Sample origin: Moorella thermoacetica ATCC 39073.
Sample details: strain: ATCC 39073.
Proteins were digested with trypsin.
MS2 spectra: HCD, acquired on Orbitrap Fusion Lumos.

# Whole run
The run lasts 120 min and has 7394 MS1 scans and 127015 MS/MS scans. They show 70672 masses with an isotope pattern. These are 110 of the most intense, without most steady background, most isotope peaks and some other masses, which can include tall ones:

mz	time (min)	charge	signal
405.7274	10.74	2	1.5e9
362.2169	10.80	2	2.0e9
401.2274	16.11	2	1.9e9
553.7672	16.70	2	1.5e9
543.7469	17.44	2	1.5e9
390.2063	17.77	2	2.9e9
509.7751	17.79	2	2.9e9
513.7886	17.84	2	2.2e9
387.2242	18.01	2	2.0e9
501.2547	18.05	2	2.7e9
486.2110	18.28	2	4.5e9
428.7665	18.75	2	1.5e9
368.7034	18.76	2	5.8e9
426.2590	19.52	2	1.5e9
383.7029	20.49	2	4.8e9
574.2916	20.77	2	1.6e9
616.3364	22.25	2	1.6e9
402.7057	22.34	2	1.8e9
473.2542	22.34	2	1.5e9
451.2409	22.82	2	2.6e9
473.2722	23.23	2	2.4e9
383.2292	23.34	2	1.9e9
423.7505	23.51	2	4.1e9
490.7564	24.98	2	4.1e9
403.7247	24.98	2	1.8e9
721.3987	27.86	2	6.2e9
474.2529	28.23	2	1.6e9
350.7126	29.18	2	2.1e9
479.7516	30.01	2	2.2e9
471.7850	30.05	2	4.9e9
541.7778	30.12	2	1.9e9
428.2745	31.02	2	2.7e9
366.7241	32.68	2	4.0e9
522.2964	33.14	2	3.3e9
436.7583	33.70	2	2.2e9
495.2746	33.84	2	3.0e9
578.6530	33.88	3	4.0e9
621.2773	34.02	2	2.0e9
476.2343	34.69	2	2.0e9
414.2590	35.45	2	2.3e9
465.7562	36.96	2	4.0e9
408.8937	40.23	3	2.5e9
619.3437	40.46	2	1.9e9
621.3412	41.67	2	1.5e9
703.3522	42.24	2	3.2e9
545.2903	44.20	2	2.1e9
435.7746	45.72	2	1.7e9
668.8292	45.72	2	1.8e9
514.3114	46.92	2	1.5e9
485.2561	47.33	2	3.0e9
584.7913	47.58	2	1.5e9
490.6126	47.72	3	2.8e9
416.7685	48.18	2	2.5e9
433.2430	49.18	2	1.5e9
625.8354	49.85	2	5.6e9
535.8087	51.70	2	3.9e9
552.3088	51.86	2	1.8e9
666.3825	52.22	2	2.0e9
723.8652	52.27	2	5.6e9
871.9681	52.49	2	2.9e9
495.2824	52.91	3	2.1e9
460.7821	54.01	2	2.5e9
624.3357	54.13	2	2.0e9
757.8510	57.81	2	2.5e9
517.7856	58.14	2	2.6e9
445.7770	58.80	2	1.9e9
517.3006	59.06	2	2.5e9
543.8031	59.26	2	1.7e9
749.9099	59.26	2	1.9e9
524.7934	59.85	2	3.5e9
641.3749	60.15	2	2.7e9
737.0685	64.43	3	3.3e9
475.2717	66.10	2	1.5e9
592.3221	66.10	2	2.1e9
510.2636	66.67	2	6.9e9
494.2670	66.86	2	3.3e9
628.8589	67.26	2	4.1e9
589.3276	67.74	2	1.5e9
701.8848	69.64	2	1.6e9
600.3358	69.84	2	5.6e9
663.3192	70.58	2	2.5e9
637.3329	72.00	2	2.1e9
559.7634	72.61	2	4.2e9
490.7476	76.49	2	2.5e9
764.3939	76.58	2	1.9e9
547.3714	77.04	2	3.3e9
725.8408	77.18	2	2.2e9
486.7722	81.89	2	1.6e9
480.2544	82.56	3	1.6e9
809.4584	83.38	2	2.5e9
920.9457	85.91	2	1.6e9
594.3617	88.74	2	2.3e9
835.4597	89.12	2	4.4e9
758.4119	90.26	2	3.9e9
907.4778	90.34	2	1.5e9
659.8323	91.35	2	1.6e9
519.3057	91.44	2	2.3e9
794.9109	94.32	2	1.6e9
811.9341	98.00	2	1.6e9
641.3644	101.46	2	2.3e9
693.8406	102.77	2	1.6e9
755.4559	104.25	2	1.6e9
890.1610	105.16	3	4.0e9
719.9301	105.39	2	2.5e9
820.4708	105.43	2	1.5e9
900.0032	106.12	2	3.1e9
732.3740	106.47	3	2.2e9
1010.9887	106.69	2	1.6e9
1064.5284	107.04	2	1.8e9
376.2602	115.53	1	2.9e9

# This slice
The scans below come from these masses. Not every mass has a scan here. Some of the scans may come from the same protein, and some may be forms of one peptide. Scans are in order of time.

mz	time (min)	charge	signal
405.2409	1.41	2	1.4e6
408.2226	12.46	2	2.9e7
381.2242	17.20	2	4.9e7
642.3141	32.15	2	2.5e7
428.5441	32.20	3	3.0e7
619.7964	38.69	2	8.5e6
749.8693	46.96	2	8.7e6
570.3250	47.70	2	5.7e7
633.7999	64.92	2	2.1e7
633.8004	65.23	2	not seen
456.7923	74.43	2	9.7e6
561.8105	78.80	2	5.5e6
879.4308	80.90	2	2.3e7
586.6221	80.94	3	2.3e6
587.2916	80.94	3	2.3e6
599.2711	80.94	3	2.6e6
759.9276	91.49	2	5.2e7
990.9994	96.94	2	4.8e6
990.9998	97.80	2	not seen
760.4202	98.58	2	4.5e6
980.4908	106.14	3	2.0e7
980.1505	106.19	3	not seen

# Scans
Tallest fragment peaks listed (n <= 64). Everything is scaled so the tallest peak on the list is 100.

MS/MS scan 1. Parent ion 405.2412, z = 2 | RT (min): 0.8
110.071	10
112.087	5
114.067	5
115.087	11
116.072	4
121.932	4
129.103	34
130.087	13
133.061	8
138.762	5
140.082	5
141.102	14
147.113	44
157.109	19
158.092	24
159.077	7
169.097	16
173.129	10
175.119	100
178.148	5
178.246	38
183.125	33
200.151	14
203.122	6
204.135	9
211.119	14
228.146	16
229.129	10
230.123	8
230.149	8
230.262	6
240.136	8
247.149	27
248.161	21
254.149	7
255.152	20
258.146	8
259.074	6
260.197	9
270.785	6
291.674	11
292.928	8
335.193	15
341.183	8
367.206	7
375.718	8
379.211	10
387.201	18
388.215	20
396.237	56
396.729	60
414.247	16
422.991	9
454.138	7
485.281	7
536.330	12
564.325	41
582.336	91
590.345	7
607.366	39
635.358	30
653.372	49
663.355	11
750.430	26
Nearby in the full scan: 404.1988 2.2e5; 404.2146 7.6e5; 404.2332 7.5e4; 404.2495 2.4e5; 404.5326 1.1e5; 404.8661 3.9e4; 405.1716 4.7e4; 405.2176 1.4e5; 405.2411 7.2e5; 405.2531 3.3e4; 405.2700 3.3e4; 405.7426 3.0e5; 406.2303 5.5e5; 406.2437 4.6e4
Candidates, best first: {"RAPAPAAR": 0.99}
Explained peaks:
ion	m/z
immonium R-NH3	112.087
internal AP-CO	141.102
y1-H2O	157.109
y1-NH3	158.092
internal AP	169.097
y1	175.119
a2	200.151
b2-NH3	211.119
b2	228.146
y2-NH3	229.129
internal APA	240.136
b5^2	247.149
y6^2	291.674
b4-NH3	379.211
b4	396.237
p-NH3^2	396.729
y4	414.247
y5	485.281
a6	536.330
b6	564.325
y6	582.336
a7	607.366
b7	635.358
y7	653.372

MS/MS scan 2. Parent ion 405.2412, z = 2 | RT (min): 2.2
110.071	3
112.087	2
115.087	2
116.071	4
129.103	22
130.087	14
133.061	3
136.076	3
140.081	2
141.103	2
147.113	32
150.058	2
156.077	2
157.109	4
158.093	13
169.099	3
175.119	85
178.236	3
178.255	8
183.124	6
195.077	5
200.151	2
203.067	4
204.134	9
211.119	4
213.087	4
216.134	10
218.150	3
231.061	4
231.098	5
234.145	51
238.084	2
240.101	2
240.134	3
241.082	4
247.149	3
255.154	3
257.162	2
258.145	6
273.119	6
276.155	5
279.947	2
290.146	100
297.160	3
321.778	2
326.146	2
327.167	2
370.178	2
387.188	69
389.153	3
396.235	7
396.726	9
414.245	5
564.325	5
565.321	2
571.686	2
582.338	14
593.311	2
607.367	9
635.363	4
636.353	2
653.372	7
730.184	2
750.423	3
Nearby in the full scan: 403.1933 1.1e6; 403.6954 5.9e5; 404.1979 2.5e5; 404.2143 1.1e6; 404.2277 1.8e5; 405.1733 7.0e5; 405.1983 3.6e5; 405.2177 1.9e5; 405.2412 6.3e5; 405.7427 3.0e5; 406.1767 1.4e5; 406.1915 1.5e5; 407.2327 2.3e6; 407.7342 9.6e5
The same precursor as scan 1. The peaks in common include that scan's b4, b5^2, b6, b7, y1, y4, y6 and y7.
Candidates, best first: {"RAPAPAAR": 0.99}
Explained peaks:
ion	m/z
immonium R-NH3	112.087
y1-H2O	157.109
y1-NH3	158.093
y1	175.119
a2	200.151
b2-NH3	211.119
internal APA	240.134
b5^2	247.149
b4	396.235
p-NH3^2	396.726
y4	414.245
b6	564.325
y6	582.338
a7	607.367
b7	635.363
y7-NH3	636.353
y7	653.372

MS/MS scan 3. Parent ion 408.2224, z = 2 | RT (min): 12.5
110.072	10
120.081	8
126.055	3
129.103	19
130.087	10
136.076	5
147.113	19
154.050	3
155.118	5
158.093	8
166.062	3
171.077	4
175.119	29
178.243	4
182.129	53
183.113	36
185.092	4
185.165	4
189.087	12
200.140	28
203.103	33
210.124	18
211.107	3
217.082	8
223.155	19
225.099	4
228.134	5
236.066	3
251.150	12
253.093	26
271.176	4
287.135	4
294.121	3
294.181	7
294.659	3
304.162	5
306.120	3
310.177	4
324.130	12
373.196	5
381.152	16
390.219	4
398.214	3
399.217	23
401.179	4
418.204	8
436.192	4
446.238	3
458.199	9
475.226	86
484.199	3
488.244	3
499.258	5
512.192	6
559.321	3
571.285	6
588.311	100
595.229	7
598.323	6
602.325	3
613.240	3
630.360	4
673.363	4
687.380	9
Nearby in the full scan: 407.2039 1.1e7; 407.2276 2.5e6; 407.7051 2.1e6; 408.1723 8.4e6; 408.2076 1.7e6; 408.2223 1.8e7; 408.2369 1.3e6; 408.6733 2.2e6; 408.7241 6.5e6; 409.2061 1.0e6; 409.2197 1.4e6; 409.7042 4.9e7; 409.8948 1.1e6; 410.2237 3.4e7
Candidates, best first: {"QVLGNER": 0.99}
Explained peaks:
ion	m/z
y1-NH3	158.093
y1	175.119
a2	200.140
b2-H2O	210.124
b2-NH3	211.107
b2	228.134
y2-NH3	287.135
y5^2	294.659
y2	304.162
p-H2O^2	399.217
y3-NH3	401.179
y3	418.204
y4-NH3	458.199
y4	475.226
y5-NH3	571.285
y5	588.311
y6	687.380

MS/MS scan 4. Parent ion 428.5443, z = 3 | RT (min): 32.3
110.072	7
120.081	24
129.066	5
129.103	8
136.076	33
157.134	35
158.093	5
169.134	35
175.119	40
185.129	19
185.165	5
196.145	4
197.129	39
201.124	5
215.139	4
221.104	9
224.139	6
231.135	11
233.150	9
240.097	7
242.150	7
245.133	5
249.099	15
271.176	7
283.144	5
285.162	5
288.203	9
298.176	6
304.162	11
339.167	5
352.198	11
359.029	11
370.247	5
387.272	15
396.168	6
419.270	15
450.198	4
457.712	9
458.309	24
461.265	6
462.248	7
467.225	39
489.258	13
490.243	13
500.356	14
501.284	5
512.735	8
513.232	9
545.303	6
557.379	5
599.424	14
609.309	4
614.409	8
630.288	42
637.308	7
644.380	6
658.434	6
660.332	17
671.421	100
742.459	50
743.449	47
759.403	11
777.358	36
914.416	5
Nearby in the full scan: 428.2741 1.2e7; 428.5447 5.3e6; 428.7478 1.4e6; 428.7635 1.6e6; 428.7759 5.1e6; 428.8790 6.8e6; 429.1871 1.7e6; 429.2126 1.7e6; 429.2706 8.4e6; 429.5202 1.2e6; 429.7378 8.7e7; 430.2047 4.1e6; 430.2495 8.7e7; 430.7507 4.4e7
Candidates, best first: {"QLQHFYYER": 0.99}
Explained peaks:
ion	m/z
immonium H	110.072
immonium F	120.081
immonium Y	136.076
y1-NH3	158.093
y1	175.119
b2-H2O	224.139
b2	242.150
b4-H2O^2	245.133
y2	304.162
b3-H2O	352.198
y3-NH3	450.198
y6^2	457.712
y3	467.225
b4-H2O	489.258
b4-NH3	490.243
y7-H2O^2	512.735
y7-NH3^2	513.232
y4	630.288
b5-NH3	637.308
y5	777.358
y6	914.416
Probably co-isolated: LAGGVAVIR (2+, m/z 428.27): b2 185.129, y2 288.203, y3 387.272, y4 458.309, y5 557.379, y7 671.421, y8 742.459

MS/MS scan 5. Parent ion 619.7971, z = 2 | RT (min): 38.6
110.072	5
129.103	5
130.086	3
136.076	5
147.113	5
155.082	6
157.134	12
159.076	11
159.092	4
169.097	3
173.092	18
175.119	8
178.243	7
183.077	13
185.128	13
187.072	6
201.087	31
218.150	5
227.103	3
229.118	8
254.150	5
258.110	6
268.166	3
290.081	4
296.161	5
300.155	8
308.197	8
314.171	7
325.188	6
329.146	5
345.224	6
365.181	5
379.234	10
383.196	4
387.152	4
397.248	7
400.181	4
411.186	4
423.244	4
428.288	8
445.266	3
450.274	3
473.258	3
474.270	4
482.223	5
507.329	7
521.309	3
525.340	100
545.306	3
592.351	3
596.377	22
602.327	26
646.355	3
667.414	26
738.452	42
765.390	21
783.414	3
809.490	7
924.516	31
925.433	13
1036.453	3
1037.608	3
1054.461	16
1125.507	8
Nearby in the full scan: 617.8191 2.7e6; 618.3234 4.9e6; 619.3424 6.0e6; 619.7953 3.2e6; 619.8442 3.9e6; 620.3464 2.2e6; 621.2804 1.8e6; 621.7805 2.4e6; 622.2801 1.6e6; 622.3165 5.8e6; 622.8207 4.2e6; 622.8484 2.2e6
Candidates, best first: {"LAEC(cam)YGAEGLR": 0.99}
Explained peaks:
ion	m/z
immonium Y	136.076
a2	157.134
y1	175.119
b2	185.128
internal GAE	258.110
b3-H2O	296.161
internal EGL	300.155
b3	314.171
y3	345.224
y7^2	383.196
y4	474.270
y5	545.306
y6	602.327
y7	765.390
y8	925.433
y9-H2O	1036.453
y9	1054.461
y10	1125.507
Probably co-isolated: EALDAAAAPPIAK (2+, m/z 619.34): y1 147.113, b2 201.087, y2 218.150, y4 428.288, y5 525.340, y6 596.377, y7 667.414, y8 738.452, y9 809.490, y10 924.516

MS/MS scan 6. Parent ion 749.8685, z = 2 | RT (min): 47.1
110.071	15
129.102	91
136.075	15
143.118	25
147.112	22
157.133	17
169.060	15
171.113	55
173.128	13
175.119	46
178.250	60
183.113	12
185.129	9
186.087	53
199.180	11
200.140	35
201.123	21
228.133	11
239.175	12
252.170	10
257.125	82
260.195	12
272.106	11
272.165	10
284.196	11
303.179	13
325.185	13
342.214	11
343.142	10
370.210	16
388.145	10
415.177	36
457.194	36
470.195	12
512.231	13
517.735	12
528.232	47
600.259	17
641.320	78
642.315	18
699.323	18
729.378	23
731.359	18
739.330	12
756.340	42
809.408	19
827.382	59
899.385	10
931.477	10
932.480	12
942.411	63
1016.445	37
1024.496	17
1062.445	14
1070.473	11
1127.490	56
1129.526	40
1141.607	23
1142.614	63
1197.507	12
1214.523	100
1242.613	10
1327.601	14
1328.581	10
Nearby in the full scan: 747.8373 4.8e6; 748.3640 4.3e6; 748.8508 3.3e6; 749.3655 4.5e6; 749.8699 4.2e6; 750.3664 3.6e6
Candidates, best first: {"GQAIITTDVGQHQM": 0.99}
Explained peaks:
ion	m/z
immonium H	110.071
b2-NH3	169.060
b2	186.087
b3	257.125
a4	342.214
b4	370.210
y3	415.177
y5	600.259
y6	699.323
y9	1016.445
y10	1129.526
y11	1242.613

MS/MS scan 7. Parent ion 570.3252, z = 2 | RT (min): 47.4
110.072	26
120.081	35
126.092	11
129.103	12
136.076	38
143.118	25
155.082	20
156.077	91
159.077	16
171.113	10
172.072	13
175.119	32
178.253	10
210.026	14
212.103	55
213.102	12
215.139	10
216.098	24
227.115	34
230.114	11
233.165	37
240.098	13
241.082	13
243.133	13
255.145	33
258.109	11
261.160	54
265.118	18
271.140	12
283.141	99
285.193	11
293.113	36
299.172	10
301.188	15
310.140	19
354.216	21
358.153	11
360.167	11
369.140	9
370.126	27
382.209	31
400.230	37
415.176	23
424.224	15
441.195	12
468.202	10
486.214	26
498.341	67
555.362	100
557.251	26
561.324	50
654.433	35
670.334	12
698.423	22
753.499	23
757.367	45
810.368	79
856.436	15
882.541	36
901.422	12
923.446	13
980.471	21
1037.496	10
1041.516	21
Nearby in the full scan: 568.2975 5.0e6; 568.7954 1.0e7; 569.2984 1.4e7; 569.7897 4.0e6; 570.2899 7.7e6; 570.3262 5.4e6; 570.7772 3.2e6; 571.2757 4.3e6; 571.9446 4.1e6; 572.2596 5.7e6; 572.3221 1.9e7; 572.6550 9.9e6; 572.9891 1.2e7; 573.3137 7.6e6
Candidates, best first: {"QEEVVPVLAR": 0.99}
Explained peaks:
ion	m/z
y1	175.119
a2	230.114
b2-H2O	240.098
b2-NH3	241.082
b2	258.109
b3-H2O	369.140
b3-NH3	370.126
y5	555.362
p-H2O^2	561.324
y6	654.433
y7	753.499
y8	882.541

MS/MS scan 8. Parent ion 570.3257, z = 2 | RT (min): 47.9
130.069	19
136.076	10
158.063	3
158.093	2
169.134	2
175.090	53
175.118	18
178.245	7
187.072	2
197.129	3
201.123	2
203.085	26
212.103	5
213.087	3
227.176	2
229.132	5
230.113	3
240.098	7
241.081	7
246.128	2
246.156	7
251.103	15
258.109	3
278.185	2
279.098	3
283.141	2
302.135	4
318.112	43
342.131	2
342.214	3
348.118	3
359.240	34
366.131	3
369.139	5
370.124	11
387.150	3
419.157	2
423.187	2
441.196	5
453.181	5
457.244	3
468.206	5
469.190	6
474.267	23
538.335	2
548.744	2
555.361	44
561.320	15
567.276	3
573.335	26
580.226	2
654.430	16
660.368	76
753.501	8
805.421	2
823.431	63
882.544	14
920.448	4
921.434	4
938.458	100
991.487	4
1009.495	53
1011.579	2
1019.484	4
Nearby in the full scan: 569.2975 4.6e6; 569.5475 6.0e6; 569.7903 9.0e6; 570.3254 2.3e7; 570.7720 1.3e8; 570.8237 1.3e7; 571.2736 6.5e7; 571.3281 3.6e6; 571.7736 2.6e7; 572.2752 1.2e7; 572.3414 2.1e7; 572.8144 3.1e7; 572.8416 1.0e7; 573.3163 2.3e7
The same precursor as scan 7 and at about the same time. Shared peaks include scan 7's b2, y1, y5, y6, y7 and y8.
Candidates, best first: {"QEEVVPVLAR": 0.99}
Explained peaks:
ion	m/z
y1-NH3	158.093
y1	175.118
y2-NH3	229.132
a2	230.113
b2-H2O	240.098
b2-NH3	241.081
y2	246.156
b2	258.109
y5^2	278.185
y3-NH3	342.214
y3	359.240
b3-H2O	369.139
b3-NH3	370.124
b3	387.150
b4-H2O	468.206
b4-NH3	469.190
y5-NH3	538.335
y5	555.361
p-H2O^2	561.320
b5-H2O	567.276
y6	654.430
y7	753.501
y8	882.544
y9	1011.579
Probably co-isolated: MADYSVDIAR (2+, m/z 570.77): b2 203.085, b3 318.112, y4 474.267, y5 573.335, y6 660.368, y7 823.431, y8 938.458, y9 1009.495

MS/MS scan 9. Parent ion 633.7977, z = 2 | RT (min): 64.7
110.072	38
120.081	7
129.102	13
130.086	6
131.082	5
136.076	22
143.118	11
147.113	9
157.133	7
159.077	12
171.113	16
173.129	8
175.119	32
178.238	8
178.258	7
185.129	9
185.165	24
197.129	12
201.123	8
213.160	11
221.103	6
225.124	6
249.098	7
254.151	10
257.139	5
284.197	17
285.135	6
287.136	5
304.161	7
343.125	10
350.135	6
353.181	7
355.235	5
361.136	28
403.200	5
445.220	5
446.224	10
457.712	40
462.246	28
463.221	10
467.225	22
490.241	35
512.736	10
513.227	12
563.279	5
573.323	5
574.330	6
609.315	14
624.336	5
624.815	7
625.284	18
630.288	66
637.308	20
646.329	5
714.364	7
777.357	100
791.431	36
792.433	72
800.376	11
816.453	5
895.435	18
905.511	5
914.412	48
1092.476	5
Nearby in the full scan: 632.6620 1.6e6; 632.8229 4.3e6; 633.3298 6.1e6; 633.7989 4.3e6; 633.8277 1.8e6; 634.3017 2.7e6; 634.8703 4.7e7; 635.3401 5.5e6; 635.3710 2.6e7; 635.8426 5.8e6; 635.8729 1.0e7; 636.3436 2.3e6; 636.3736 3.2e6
Against scan 4, the neutral mass is about 17.03 Da lighter. The peaks in common include scan 4's y1, y2, y3, y4, y5, y6 and y6^2. Shifted by that mass: that scan's b2 to 225.124.
Candidates, best first: {"(pyro)-QLQHFYYER": 0.99}
Explained peaks:
ion	m/z
immonium H	110.072
immonium F	120.081
immonium Y	136.076
y1	175.119
a2	197.129
b2	225.124
internal HF-CO	257.139
internal HF	285.135
y2-NH3	287.136
y2	304.161
b3	353.181
y6^2	457.712
a4	462.246
y3	467.225
b4	490.241
y7-H2O^2	512.736
y7-NH3^2	513.227
a5	609.315
p-NH3^2	625.284
y4	630.288
b5	637.308
y5	777.357
b6	800.376
y6	914.412
b8	1092.476

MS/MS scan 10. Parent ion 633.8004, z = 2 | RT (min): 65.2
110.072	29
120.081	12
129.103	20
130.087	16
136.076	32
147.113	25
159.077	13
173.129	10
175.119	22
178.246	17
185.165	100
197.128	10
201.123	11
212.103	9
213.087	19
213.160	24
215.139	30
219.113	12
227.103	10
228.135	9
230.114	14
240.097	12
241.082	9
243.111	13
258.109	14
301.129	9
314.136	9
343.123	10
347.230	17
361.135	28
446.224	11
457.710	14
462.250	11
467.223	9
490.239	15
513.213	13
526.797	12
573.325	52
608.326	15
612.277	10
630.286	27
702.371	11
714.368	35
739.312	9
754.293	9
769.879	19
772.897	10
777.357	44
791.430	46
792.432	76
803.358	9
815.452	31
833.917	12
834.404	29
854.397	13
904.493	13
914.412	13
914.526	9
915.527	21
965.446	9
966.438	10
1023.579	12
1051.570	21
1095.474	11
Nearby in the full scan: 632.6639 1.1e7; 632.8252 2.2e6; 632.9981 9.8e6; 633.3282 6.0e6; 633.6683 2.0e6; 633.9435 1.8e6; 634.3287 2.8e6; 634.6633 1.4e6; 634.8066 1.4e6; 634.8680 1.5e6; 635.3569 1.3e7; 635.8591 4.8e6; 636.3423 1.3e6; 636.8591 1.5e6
Same precursor as scan 9. Shared peaks include that scan's b4, y1, y3, y4, y5, y6 and y6^2.
Candidates, best first: {"(pyro)-QLQHFYYER": 0.99}
Explained peaks:
ion	m/z
immonium H	110.072
immonium F	120.081
immonium Y	136.076
y1	175.119
a2	197.128
y6^2	457.710
y3	467.223
b4	490.239
y4-H2O	612.277
y4	630.286
y5	777.357
y6	914.412

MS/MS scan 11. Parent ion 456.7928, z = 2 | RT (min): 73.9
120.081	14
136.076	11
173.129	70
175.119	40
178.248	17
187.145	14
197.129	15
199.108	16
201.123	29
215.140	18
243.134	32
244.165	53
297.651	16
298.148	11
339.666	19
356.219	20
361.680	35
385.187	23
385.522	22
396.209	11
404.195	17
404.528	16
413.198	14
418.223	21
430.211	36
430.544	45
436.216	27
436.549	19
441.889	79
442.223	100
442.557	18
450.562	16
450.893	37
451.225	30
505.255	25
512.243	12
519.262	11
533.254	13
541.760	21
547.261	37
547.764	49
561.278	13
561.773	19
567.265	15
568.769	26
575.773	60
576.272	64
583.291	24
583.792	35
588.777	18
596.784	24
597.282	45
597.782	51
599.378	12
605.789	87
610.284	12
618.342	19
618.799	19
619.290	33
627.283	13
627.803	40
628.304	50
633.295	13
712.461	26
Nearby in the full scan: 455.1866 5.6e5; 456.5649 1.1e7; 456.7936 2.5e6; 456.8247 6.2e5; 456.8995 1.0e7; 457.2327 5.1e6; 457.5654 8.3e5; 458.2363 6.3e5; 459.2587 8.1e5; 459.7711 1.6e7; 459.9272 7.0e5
Candidates, best first: {"SLLEIIPK": 0.90}
Explained peaks:
ion	m/z
a2	173.129
b2	201.123
y2	244.165
y5	599.378
y6	712.461

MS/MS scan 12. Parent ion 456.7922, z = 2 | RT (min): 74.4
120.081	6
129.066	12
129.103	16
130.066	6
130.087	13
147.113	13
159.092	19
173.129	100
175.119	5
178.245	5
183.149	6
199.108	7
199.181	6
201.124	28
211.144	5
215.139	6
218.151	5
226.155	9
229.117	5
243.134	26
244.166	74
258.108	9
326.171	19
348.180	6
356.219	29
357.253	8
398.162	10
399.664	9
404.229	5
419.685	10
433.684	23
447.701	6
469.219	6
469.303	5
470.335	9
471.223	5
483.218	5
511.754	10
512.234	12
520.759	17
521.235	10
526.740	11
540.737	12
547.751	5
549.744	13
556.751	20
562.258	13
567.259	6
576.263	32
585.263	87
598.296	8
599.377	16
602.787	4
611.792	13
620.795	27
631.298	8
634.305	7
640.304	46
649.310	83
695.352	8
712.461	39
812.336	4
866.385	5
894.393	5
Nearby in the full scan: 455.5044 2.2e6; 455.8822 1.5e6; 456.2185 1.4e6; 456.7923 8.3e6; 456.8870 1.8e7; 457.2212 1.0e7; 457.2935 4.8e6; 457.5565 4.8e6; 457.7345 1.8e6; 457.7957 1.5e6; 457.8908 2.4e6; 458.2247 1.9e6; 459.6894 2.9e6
The same precursor as scan 11 and at about the same time. The peaks in common include scan 11's b2, y2, y5 and y6.
Candidates, best first: {"SLLEIIPK": 0.99}
Explained peaks:
ion	m/z
y1-H2O	129.103
y1-NH3	130.087
y1	147.113
a2	173.129
b2	201.124
y2-H2O	226.155
y2	244.166
internal LLE	356.219
y3	357.253
internal LLEI	469.303
y4	470.335
y5	599.377
y6	712.461

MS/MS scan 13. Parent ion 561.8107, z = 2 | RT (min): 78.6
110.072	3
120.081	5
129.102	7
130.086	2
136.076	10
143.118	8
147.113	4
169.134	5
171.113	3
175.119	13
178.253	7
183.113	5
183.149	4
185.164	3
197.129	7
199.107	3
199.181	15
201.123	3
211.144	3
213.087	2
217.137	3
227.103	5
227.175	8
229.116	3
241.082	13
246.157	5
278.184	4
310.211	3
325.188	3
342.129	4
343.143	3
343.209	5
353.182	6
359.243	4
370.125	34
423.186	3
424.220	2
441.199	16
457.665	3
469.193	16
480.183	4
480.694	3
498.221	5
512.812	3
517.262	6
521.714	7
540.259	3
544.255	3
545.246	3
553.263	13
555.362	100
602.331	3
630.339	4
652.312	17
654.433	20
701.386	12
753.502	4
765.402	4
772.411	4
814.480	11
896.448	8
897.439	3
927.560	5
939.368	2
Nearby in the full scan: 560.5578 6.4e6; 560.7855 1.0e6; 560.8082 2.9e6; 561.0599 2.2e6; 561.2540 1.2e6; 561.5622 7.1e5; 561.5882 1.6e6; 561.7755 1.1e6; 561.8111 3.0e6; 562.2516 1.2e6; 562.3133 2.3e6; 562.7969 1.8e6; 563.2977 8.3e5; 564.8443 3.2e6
Relative to scan 7, the neutral mass is about 17.03 Da lighter. The peaks in common include that scan's y1, y5, y6 and y7. Shifted by that mass: that scan's b2 to 241.082.
Candidates, best first: {"(pyro)-QEEVVPVLAR": 0.99}
Explained peaks:
ion	m/z
internal VP-CO	169.134
y1	175.119
internal VP	197.129
a2	213.087
b2	241.082
y2	246.157
y5^2	278.184
internal PVL	310.211
a3	342.129
y3	359.243
b3	370.125
a4	441.199
b4	469.193
y5	555.362
y6	654.433
y7	753.502

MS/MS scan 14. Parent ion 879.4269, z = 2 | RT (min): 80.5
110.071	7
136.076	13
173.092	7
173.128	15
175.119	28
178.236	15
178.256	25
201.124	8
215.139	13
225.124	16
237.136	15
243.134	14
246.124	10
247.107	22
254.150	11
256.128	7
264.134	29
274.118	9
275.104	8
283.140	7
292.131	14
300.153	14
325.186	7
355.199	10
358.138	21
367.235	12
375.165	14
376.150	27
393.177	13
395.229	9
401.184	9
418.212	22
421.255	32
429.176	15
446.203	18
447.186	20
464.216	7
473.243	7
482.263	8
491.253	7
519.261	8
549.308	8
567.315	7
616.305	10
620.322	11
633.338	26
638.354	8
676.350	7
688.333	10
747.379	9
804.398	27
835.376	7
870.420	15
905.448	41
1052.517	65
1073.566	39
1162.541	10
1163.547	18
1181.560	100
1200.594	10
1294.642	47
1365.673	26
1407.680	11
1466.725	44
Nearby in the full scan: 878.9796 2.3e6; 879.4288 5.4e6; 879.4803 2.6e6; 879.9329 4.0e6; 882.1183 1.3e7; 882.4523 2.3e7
Candidates, best first: {"QYTAIEFTGNPDFVR": 0.99}
Explained peaks:
ion	m/z
immonium Y	136.076
internal TA	173.092
y1	175.119
internal IE-CO	215.139
internal IE-H2O	225.124
internal IE	243.134
a2	264.134
b2-H2O	274.118
b2-NH3	275.104
b2	292.131
b3-H2O	375.165
b3-NH3	376.150
b3	393.177
y3	421.255
b4-H2O	446.203
b4-NH3	447.186
b4	464.216
internal IEFT	491.253
y4-NH3	519.261
y5-NH3	616.305
y5	633.338
b6-H2O	688.333
y6	747.379
y7	804.398
p-H2O^2	870.420
y8	905.448
y9	1052.517
y10-H2O	1163.547
y10	1181.560
y11	1294.642
y12	1365.673
y13	1466.725

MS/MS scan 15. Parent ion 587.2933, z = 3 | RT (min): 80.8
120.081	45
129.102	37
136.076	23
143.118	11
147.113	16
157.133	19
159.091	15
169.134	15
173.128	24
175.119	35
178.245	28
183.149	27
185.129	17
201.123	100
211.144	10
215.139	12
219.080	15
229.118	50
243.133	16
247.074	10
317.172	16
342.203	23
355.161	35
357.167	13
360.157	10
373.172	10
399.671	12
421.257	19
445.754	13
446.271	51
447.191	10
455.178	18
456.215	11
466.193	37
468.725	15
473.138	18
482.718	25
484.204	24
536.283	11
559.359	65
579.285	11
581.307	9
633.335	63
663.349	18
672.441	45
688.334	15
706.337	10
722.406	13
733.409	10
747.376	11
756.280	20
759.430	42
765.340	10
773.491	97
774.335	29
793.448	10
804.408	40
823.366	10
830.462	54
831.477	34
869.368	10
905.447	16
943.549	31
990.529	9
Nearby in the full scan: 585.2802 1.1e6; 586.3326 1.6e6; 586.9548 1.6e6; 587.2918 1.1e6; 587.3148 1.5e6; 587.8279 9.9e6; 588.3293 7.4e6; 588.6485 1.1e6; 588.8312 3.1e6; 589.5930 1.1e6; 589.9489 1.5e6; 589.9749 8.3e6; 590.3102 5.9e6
Candidates, best first: {"QYTAIEFTGNPDFVR as its M+2 isotope": 0.99}
Explained peaks:
ion	m/z
immonium F	120.081
immonium Y	136.076
y1	175.119
y5^2	317.172
y3	421.257
b4-NH3	447.191
y4	536.283
y5	633.335
b6-H2O	688.334
b6	706.337
y6	747.376
y7	804.408
y8	905.447

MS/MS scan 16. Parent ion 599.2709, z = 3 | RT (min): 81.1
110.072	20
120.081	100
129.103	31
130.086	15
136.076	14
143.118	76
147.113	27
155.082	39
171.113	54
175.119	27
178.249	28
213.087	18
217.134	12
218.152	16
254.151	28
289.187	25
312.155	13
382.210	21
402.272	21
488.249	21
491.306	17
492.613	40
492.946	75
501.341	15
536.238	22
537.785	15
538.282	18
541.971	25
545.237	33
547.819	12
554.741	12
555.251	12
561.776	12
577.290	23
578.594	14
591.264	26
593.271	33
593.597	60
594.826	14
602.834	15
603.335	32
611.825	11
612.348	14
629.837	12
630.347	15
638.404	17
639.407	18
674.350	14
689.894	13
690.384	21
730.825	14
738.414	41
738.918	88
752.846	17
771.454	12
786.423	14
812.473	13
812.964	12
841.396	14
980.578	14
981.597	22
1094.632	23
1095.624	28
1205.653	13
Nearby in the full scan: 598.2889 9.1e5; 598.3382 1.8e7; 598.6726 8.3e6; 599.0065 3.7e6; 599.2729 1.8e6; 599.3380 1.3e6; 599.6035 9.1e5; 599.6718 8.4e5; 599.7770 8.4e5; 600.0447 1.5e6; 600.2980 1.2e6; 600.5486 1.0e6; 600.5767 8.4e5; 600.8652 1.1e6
Candidates, best first: not identified

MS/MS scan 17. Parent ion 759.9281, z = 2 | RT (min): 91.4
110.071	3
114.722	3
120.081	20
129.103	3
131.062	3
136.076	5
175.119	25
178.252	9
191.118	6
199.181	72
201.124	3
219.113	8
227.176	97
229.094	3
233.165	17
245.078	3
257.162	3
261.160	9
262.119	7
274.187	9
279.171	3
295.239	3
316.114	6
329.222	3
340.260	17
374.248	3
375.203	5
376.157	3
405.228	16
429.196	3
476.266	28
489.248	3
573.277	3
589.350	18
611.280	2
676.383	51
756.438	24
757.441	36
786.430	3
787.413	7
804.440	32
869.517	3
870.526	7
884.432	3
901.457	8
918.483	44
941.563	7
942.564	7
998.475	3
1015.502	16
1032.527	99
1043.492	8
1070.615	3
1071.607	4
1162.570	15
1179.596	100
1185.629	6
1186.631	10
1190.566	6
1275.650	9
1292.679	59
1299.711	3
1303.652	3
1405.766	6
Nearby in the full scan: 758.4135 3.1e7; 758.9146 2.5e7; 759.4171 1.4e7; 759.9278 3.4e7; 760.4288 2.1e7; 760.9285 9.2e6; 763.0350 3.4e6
Candidates, best first: {"ILLFNNQSLAMVR": 0.99}
Explained peaks:
ion	m/z
immonium F	120.081
y1	175.119
a2	199.181
internal SL	201.124
b2	227.176
internal NN	229.094
internal LF-CO	233.165
y2-NH3	257.162
internal LF	261.160
internal FN	262.119
y2	274.187
b3	340.260
internal LFN	375.203
y3	405.228
y4	476.266
internal LFNN	489.248
y5	589.350
y6	676.383
y7-H2O	786.430
y7-NH3	787.413
y7	804.440
y8-NH3	901.457
y8	918.483
y9-NH3	1015.502
y9	1032.527
y10-NH3	1162.570
y10	1179.596
y11-NH3	1275.650
y11	1292.679
y12	1405.766

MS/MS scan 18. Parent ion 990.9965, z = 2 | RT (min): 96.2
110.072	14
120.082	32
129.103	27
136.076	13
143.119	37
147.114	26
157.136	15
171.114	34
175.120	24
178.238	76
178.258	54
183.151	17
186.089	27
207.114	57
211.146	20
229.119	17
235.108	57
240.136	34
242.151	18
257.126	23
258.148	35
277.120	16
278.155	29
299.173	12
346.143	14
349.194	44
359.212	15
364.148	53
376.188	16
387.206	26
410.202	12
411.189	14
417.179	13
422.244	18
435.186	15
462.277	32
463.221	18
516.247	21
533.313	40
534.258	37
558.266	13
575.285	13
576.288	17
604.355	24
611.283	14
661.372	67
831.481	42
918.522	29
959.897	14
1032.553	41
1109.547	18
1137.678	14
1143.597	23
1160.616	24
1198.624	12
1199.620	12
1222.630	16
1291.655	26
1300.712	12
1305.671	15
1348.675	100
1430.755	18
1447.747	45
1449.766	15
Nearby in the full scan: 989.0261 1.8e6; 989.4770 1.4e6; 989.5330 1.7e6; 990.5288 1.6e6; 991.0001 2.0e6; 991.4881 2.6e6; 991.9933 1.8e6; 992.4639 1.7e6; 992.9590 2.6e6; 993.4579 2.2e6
Candidates, best first: {"AVSFEVGMQNSGLGAALAMK": 0.99}
Explained peaks:
ion	m/z
immonium F	120.082
y1-H2O	129.103
a2	143.119
y1	147.114
b2	171.114
internal SF-CO	207.114
internal EV	229.119
internal SF	235.108
b3-H2O	240.136
internal LGA	242.151
b3	258.148
internal FE	277.120
y2	278.155
internal GLGA	299.173
y3	349.194
internal FEV	376.188
b4-H2O	387.206
y4	462.277
internal VSFE	463.221
b5-H2O	516.247
y5	533.313
b5	534.258
y6	604.355
y7	661.372
y9	831.481
y10	918.522
y11	1032.553
y12-NH3	1143.597
y12	1160.616
y13	1291.655
y14	1348.675
y15	1447.747

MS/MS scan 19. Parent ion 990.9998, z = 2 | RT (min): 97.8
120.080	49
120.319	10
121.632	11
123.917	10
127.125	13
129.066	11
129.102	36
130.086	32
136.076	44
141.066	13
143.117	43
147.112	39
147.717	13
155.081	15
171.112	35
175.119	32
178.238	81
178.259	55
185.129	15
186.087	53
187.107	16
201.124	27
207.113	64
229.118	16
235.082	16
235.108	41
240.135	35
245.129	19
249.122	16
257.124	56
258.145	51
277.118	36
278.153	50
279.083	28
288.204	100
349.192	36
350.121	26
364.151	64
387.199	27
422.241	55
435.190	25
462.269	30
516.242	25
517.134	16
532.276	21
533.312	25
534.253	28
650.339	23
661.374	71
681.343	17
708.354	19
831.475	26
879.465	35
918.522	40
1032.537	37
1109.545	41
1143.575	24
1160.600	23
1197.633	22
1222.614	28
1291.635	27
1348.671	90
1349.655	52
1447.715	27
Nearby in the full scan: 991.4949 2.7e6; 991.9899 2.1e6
The same precursor as scan 18, but 2 min later. The peaks in common include scan 18's y7, y9, y10, y11, y12, y13, y14 and y15.
Candidates, best first: {"AVSFEVGMQNSGLGAALAMK": 0.99}
Explained peaks:
ion	m/z
immonium F	120.080
internal GA	129.066
y1-H2O	129.102
y1-NH3	130.086
a2	143.117
y1	147.112
b2	171.112
internal AL	185.129
internal VS	187.107
internal EV-CO	201.124
internal SF-CO	207.113
internal EV	229.118
internal SF	235.108
b3-H2O	240.135
internal FE-CO	249.122
b3	258.145
internal FE	277.118
y2	278.153
y3	349.192
internal SFE	364.151
b4-H2O	387.199
y4	462.269
b5-H2O	516.242
y5	533.312
b5	534.253
y7	661.374
y9	831.475
y10	918.522
y11	1032.537
y12-NH3	1143.575
y12	1160.600
y13	1291.635
y14	1348.671
y15	1447.715

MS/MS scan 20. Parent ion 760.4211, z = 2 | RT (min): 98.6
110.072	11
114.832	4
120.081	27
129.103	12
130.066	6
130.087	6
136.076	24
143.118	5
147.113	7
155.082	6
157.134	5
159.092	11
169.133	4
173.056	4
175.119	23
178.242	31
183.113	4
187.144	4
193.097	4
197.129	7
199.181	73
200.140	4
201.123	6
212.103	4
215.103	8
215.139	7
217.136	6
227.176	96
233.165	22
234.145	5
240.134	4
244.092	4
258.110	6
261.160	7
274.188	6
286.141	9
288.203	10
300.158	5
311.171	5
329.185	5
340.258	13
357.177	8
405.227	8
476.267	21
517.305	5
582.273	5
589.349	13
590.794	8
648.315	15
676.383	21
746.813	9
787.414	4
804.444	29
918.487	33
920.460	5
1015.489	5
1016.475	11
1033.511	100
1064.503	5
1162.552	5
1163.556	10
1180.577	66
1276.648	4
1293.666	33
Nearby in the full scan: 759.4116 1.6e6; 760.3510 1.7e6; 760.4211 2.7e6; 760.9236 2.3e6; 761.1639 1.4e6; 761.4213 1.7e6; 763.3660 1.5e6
Relative to scan 17, the neutral mass is about 0.99 Da heavier. Shared peaks include scan 17's y1, y2, y3, y4, y5, y6, y7 and y8. Shifted by that mass: scan 17's y9 to 1033.511, y10 to 1180.577, y11 to 1293.666.
Candidates, best first: {"ILLFN(deam)NQSLAMVR": 0.95}
Explained peaks:
ion	m/z
immonium F	120.081
y1	175.119
internal SL-H2O	183.113
a2	199.181
internal SL	201.123
b2	227.176
internal LF-CO	233.165
internal LF	261.160
y2	274.188
internal QSL-H2O	311.171
internal QSL	329.185
b3	340.258
y3	405.227
y4	476.267
y5	589.349
y10^2	590.794
y6	676.383
y7-NH3	787.414
y7	804.444
y8	918.487
y9-NH3	1016.475
y9	1033.511
y10-NH3	1163.556
y10	1180.577
y11-NH3	1276.648
y11	1293.666

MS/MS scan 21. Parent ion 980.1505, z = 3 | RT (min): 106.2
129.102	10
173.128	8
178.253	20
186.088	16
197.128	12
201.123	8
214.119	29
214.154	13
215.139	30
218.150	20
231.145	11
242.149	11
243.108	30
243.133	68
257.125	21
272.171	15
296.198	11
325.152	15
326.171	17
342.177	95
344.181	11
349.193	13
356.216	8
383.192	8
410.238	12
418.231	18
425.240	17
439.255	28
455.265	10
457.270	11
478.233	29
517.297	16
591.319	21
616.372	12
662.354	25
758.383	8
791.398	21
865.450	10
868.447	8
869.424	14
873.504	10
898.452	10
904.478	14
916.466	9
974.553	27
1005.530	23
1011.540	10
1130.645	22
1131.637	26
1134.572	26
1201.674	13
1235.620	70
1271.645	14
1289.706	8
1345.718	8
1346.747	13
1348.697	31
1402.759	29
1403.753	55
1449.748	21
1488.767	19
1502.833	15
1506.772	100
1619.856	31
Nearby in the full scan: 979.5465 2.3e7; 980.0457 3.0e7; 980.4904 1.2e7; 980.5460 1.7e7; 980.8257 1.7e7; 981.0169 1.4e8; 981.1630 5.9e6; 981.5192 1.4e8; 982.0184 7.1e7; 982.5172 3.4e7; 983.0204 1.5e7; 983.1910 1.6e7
Candidates, best first: {"GQAIITTDVGQHQMWAALFYGFTEPR as its M+1 isotope": 0.25, "something else": 0.75}
Explained peaks:
ion	m/z
b2	186.088
b3	257.125
y2	272.171
y7	869.424
y11	1271.645

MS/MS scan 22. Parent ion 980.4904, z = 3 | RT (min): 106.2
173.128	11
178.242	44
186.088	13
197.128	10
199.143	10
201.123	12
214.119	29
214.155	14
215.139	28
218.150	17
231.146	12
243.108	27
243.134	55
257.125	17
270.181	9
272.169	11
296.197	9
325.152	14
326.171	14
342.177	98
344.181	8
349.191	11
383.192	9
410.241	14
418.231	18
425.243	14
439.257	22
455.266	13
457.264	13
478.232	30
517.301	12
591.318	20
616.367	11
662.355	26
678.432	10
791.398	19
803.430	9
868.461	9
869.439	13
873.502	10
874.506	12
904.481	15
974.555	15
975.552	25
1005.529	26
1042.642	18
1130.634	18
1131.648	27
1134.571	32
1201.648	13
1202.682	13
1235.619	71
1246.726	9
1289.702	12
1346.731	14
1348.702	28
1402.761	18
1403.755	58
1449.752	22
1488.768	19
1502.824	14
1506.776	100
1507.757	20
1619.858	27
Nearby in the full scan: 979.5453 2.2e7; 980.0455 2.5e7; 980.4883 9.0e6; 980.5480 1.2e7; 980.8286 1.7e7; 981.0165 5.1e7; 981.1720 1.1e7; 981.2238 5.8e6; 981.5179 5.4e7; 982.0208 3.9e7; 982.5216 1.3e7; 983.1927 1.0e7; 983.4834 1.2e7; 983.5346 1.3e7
Candidates, best first: unknown

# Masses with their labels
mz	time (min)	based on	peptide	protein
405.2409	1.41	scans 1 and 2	RAPAPAAR	Bile acid:sodium symporter (Q2RKY5)
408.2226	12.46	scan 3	QVLGNER	Bile acid:sodium symporter (Q2RKY5)
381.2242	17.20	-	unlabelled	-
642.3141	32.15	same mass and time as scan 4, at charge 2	QLQHFYYER	Acetolactate synthase (Q2RG96)
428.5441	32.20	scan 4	QLQHFYYER	Acetolactate synthase (Q2RG96)
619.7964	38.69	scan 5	LAEC(cam)YGAEGLR	Acetolactate synthase (Q2RG96)
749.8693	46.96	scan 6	GQAIITTDVGQHQM	Acetolactate synthase (Q2RG96)
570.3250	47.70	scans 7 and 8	QEEVVPVLAR	Acetolactate synthase (Q2RG96)
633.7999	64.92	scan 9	(pyro)-QLQHFYYER	Acetolactate synthase (Q2RG96)
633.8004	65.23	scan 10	(pyro)-QLQHFYYER	Acetolactate synthase (Q2RG96)
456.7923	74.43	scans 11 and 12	SLLEIIPK	Bile acid:sodium symporter (Q2RKY5)
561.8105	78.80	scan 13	(pyro)-QEEVVPVLAR	Acetolactate synthase (Q2RG96)
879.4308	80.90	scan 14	QYTAIEFTGNPDFVR	Acetolactate synthase (Q2RG96)
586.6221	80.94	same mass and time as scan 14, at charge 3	QYTAIEFTGNPDFVR	Acetolactate synthase (Q2RG96)
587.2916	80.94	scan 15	QYTAIEFTGNPDFVR as its M+2 isotope	Acetolactate synthase (Q2RG96)
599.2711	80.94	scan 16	unlabelled	-
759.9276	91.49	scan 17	ILLFNNQSLAMVR	Acetolactate synthase (Q2RG96)
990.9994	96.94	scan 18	AVSFEVGMQNSGLGAALAMK	Bile acid:sodium symporter (Q2RKY5)
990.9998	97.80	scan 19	AVSFEVGMQNSGLGAALAMK	Bile acid:sodium symporter (Q2RKY5)
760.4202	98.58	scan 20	ILLFN(deam)NQSLAMVR	Acetolactate synthase (Q2RG96)
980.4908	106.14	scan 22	unlabelled	-
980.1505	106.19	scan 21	GQAIITTDVGQHQMWAALFYGFTEPR as its M+1 isotope (only a guess)	Acetolactate synthase (Q2RG96), if the peptide is right

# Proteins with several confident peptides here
- Scans 1, 2, 3, 11, 12, 18 and 19: 4 peptides of Bile acid:sodium symporter (Moth_0574, Q2RKY5). These scans cover residues 8-15, 184-190, 260-279 and 310-317 of its 321 residues.
- Scans 4, 5, 6, 7, 8, 9, 10, 13, 14, 15, 17 and 20: 6 peptides of Acetolactate synthase (Moth_2256, Q2RG96). These scans cover residues 380-393, 463-510 and 514-523 of its 560 residues. Scan 21 may belong here too.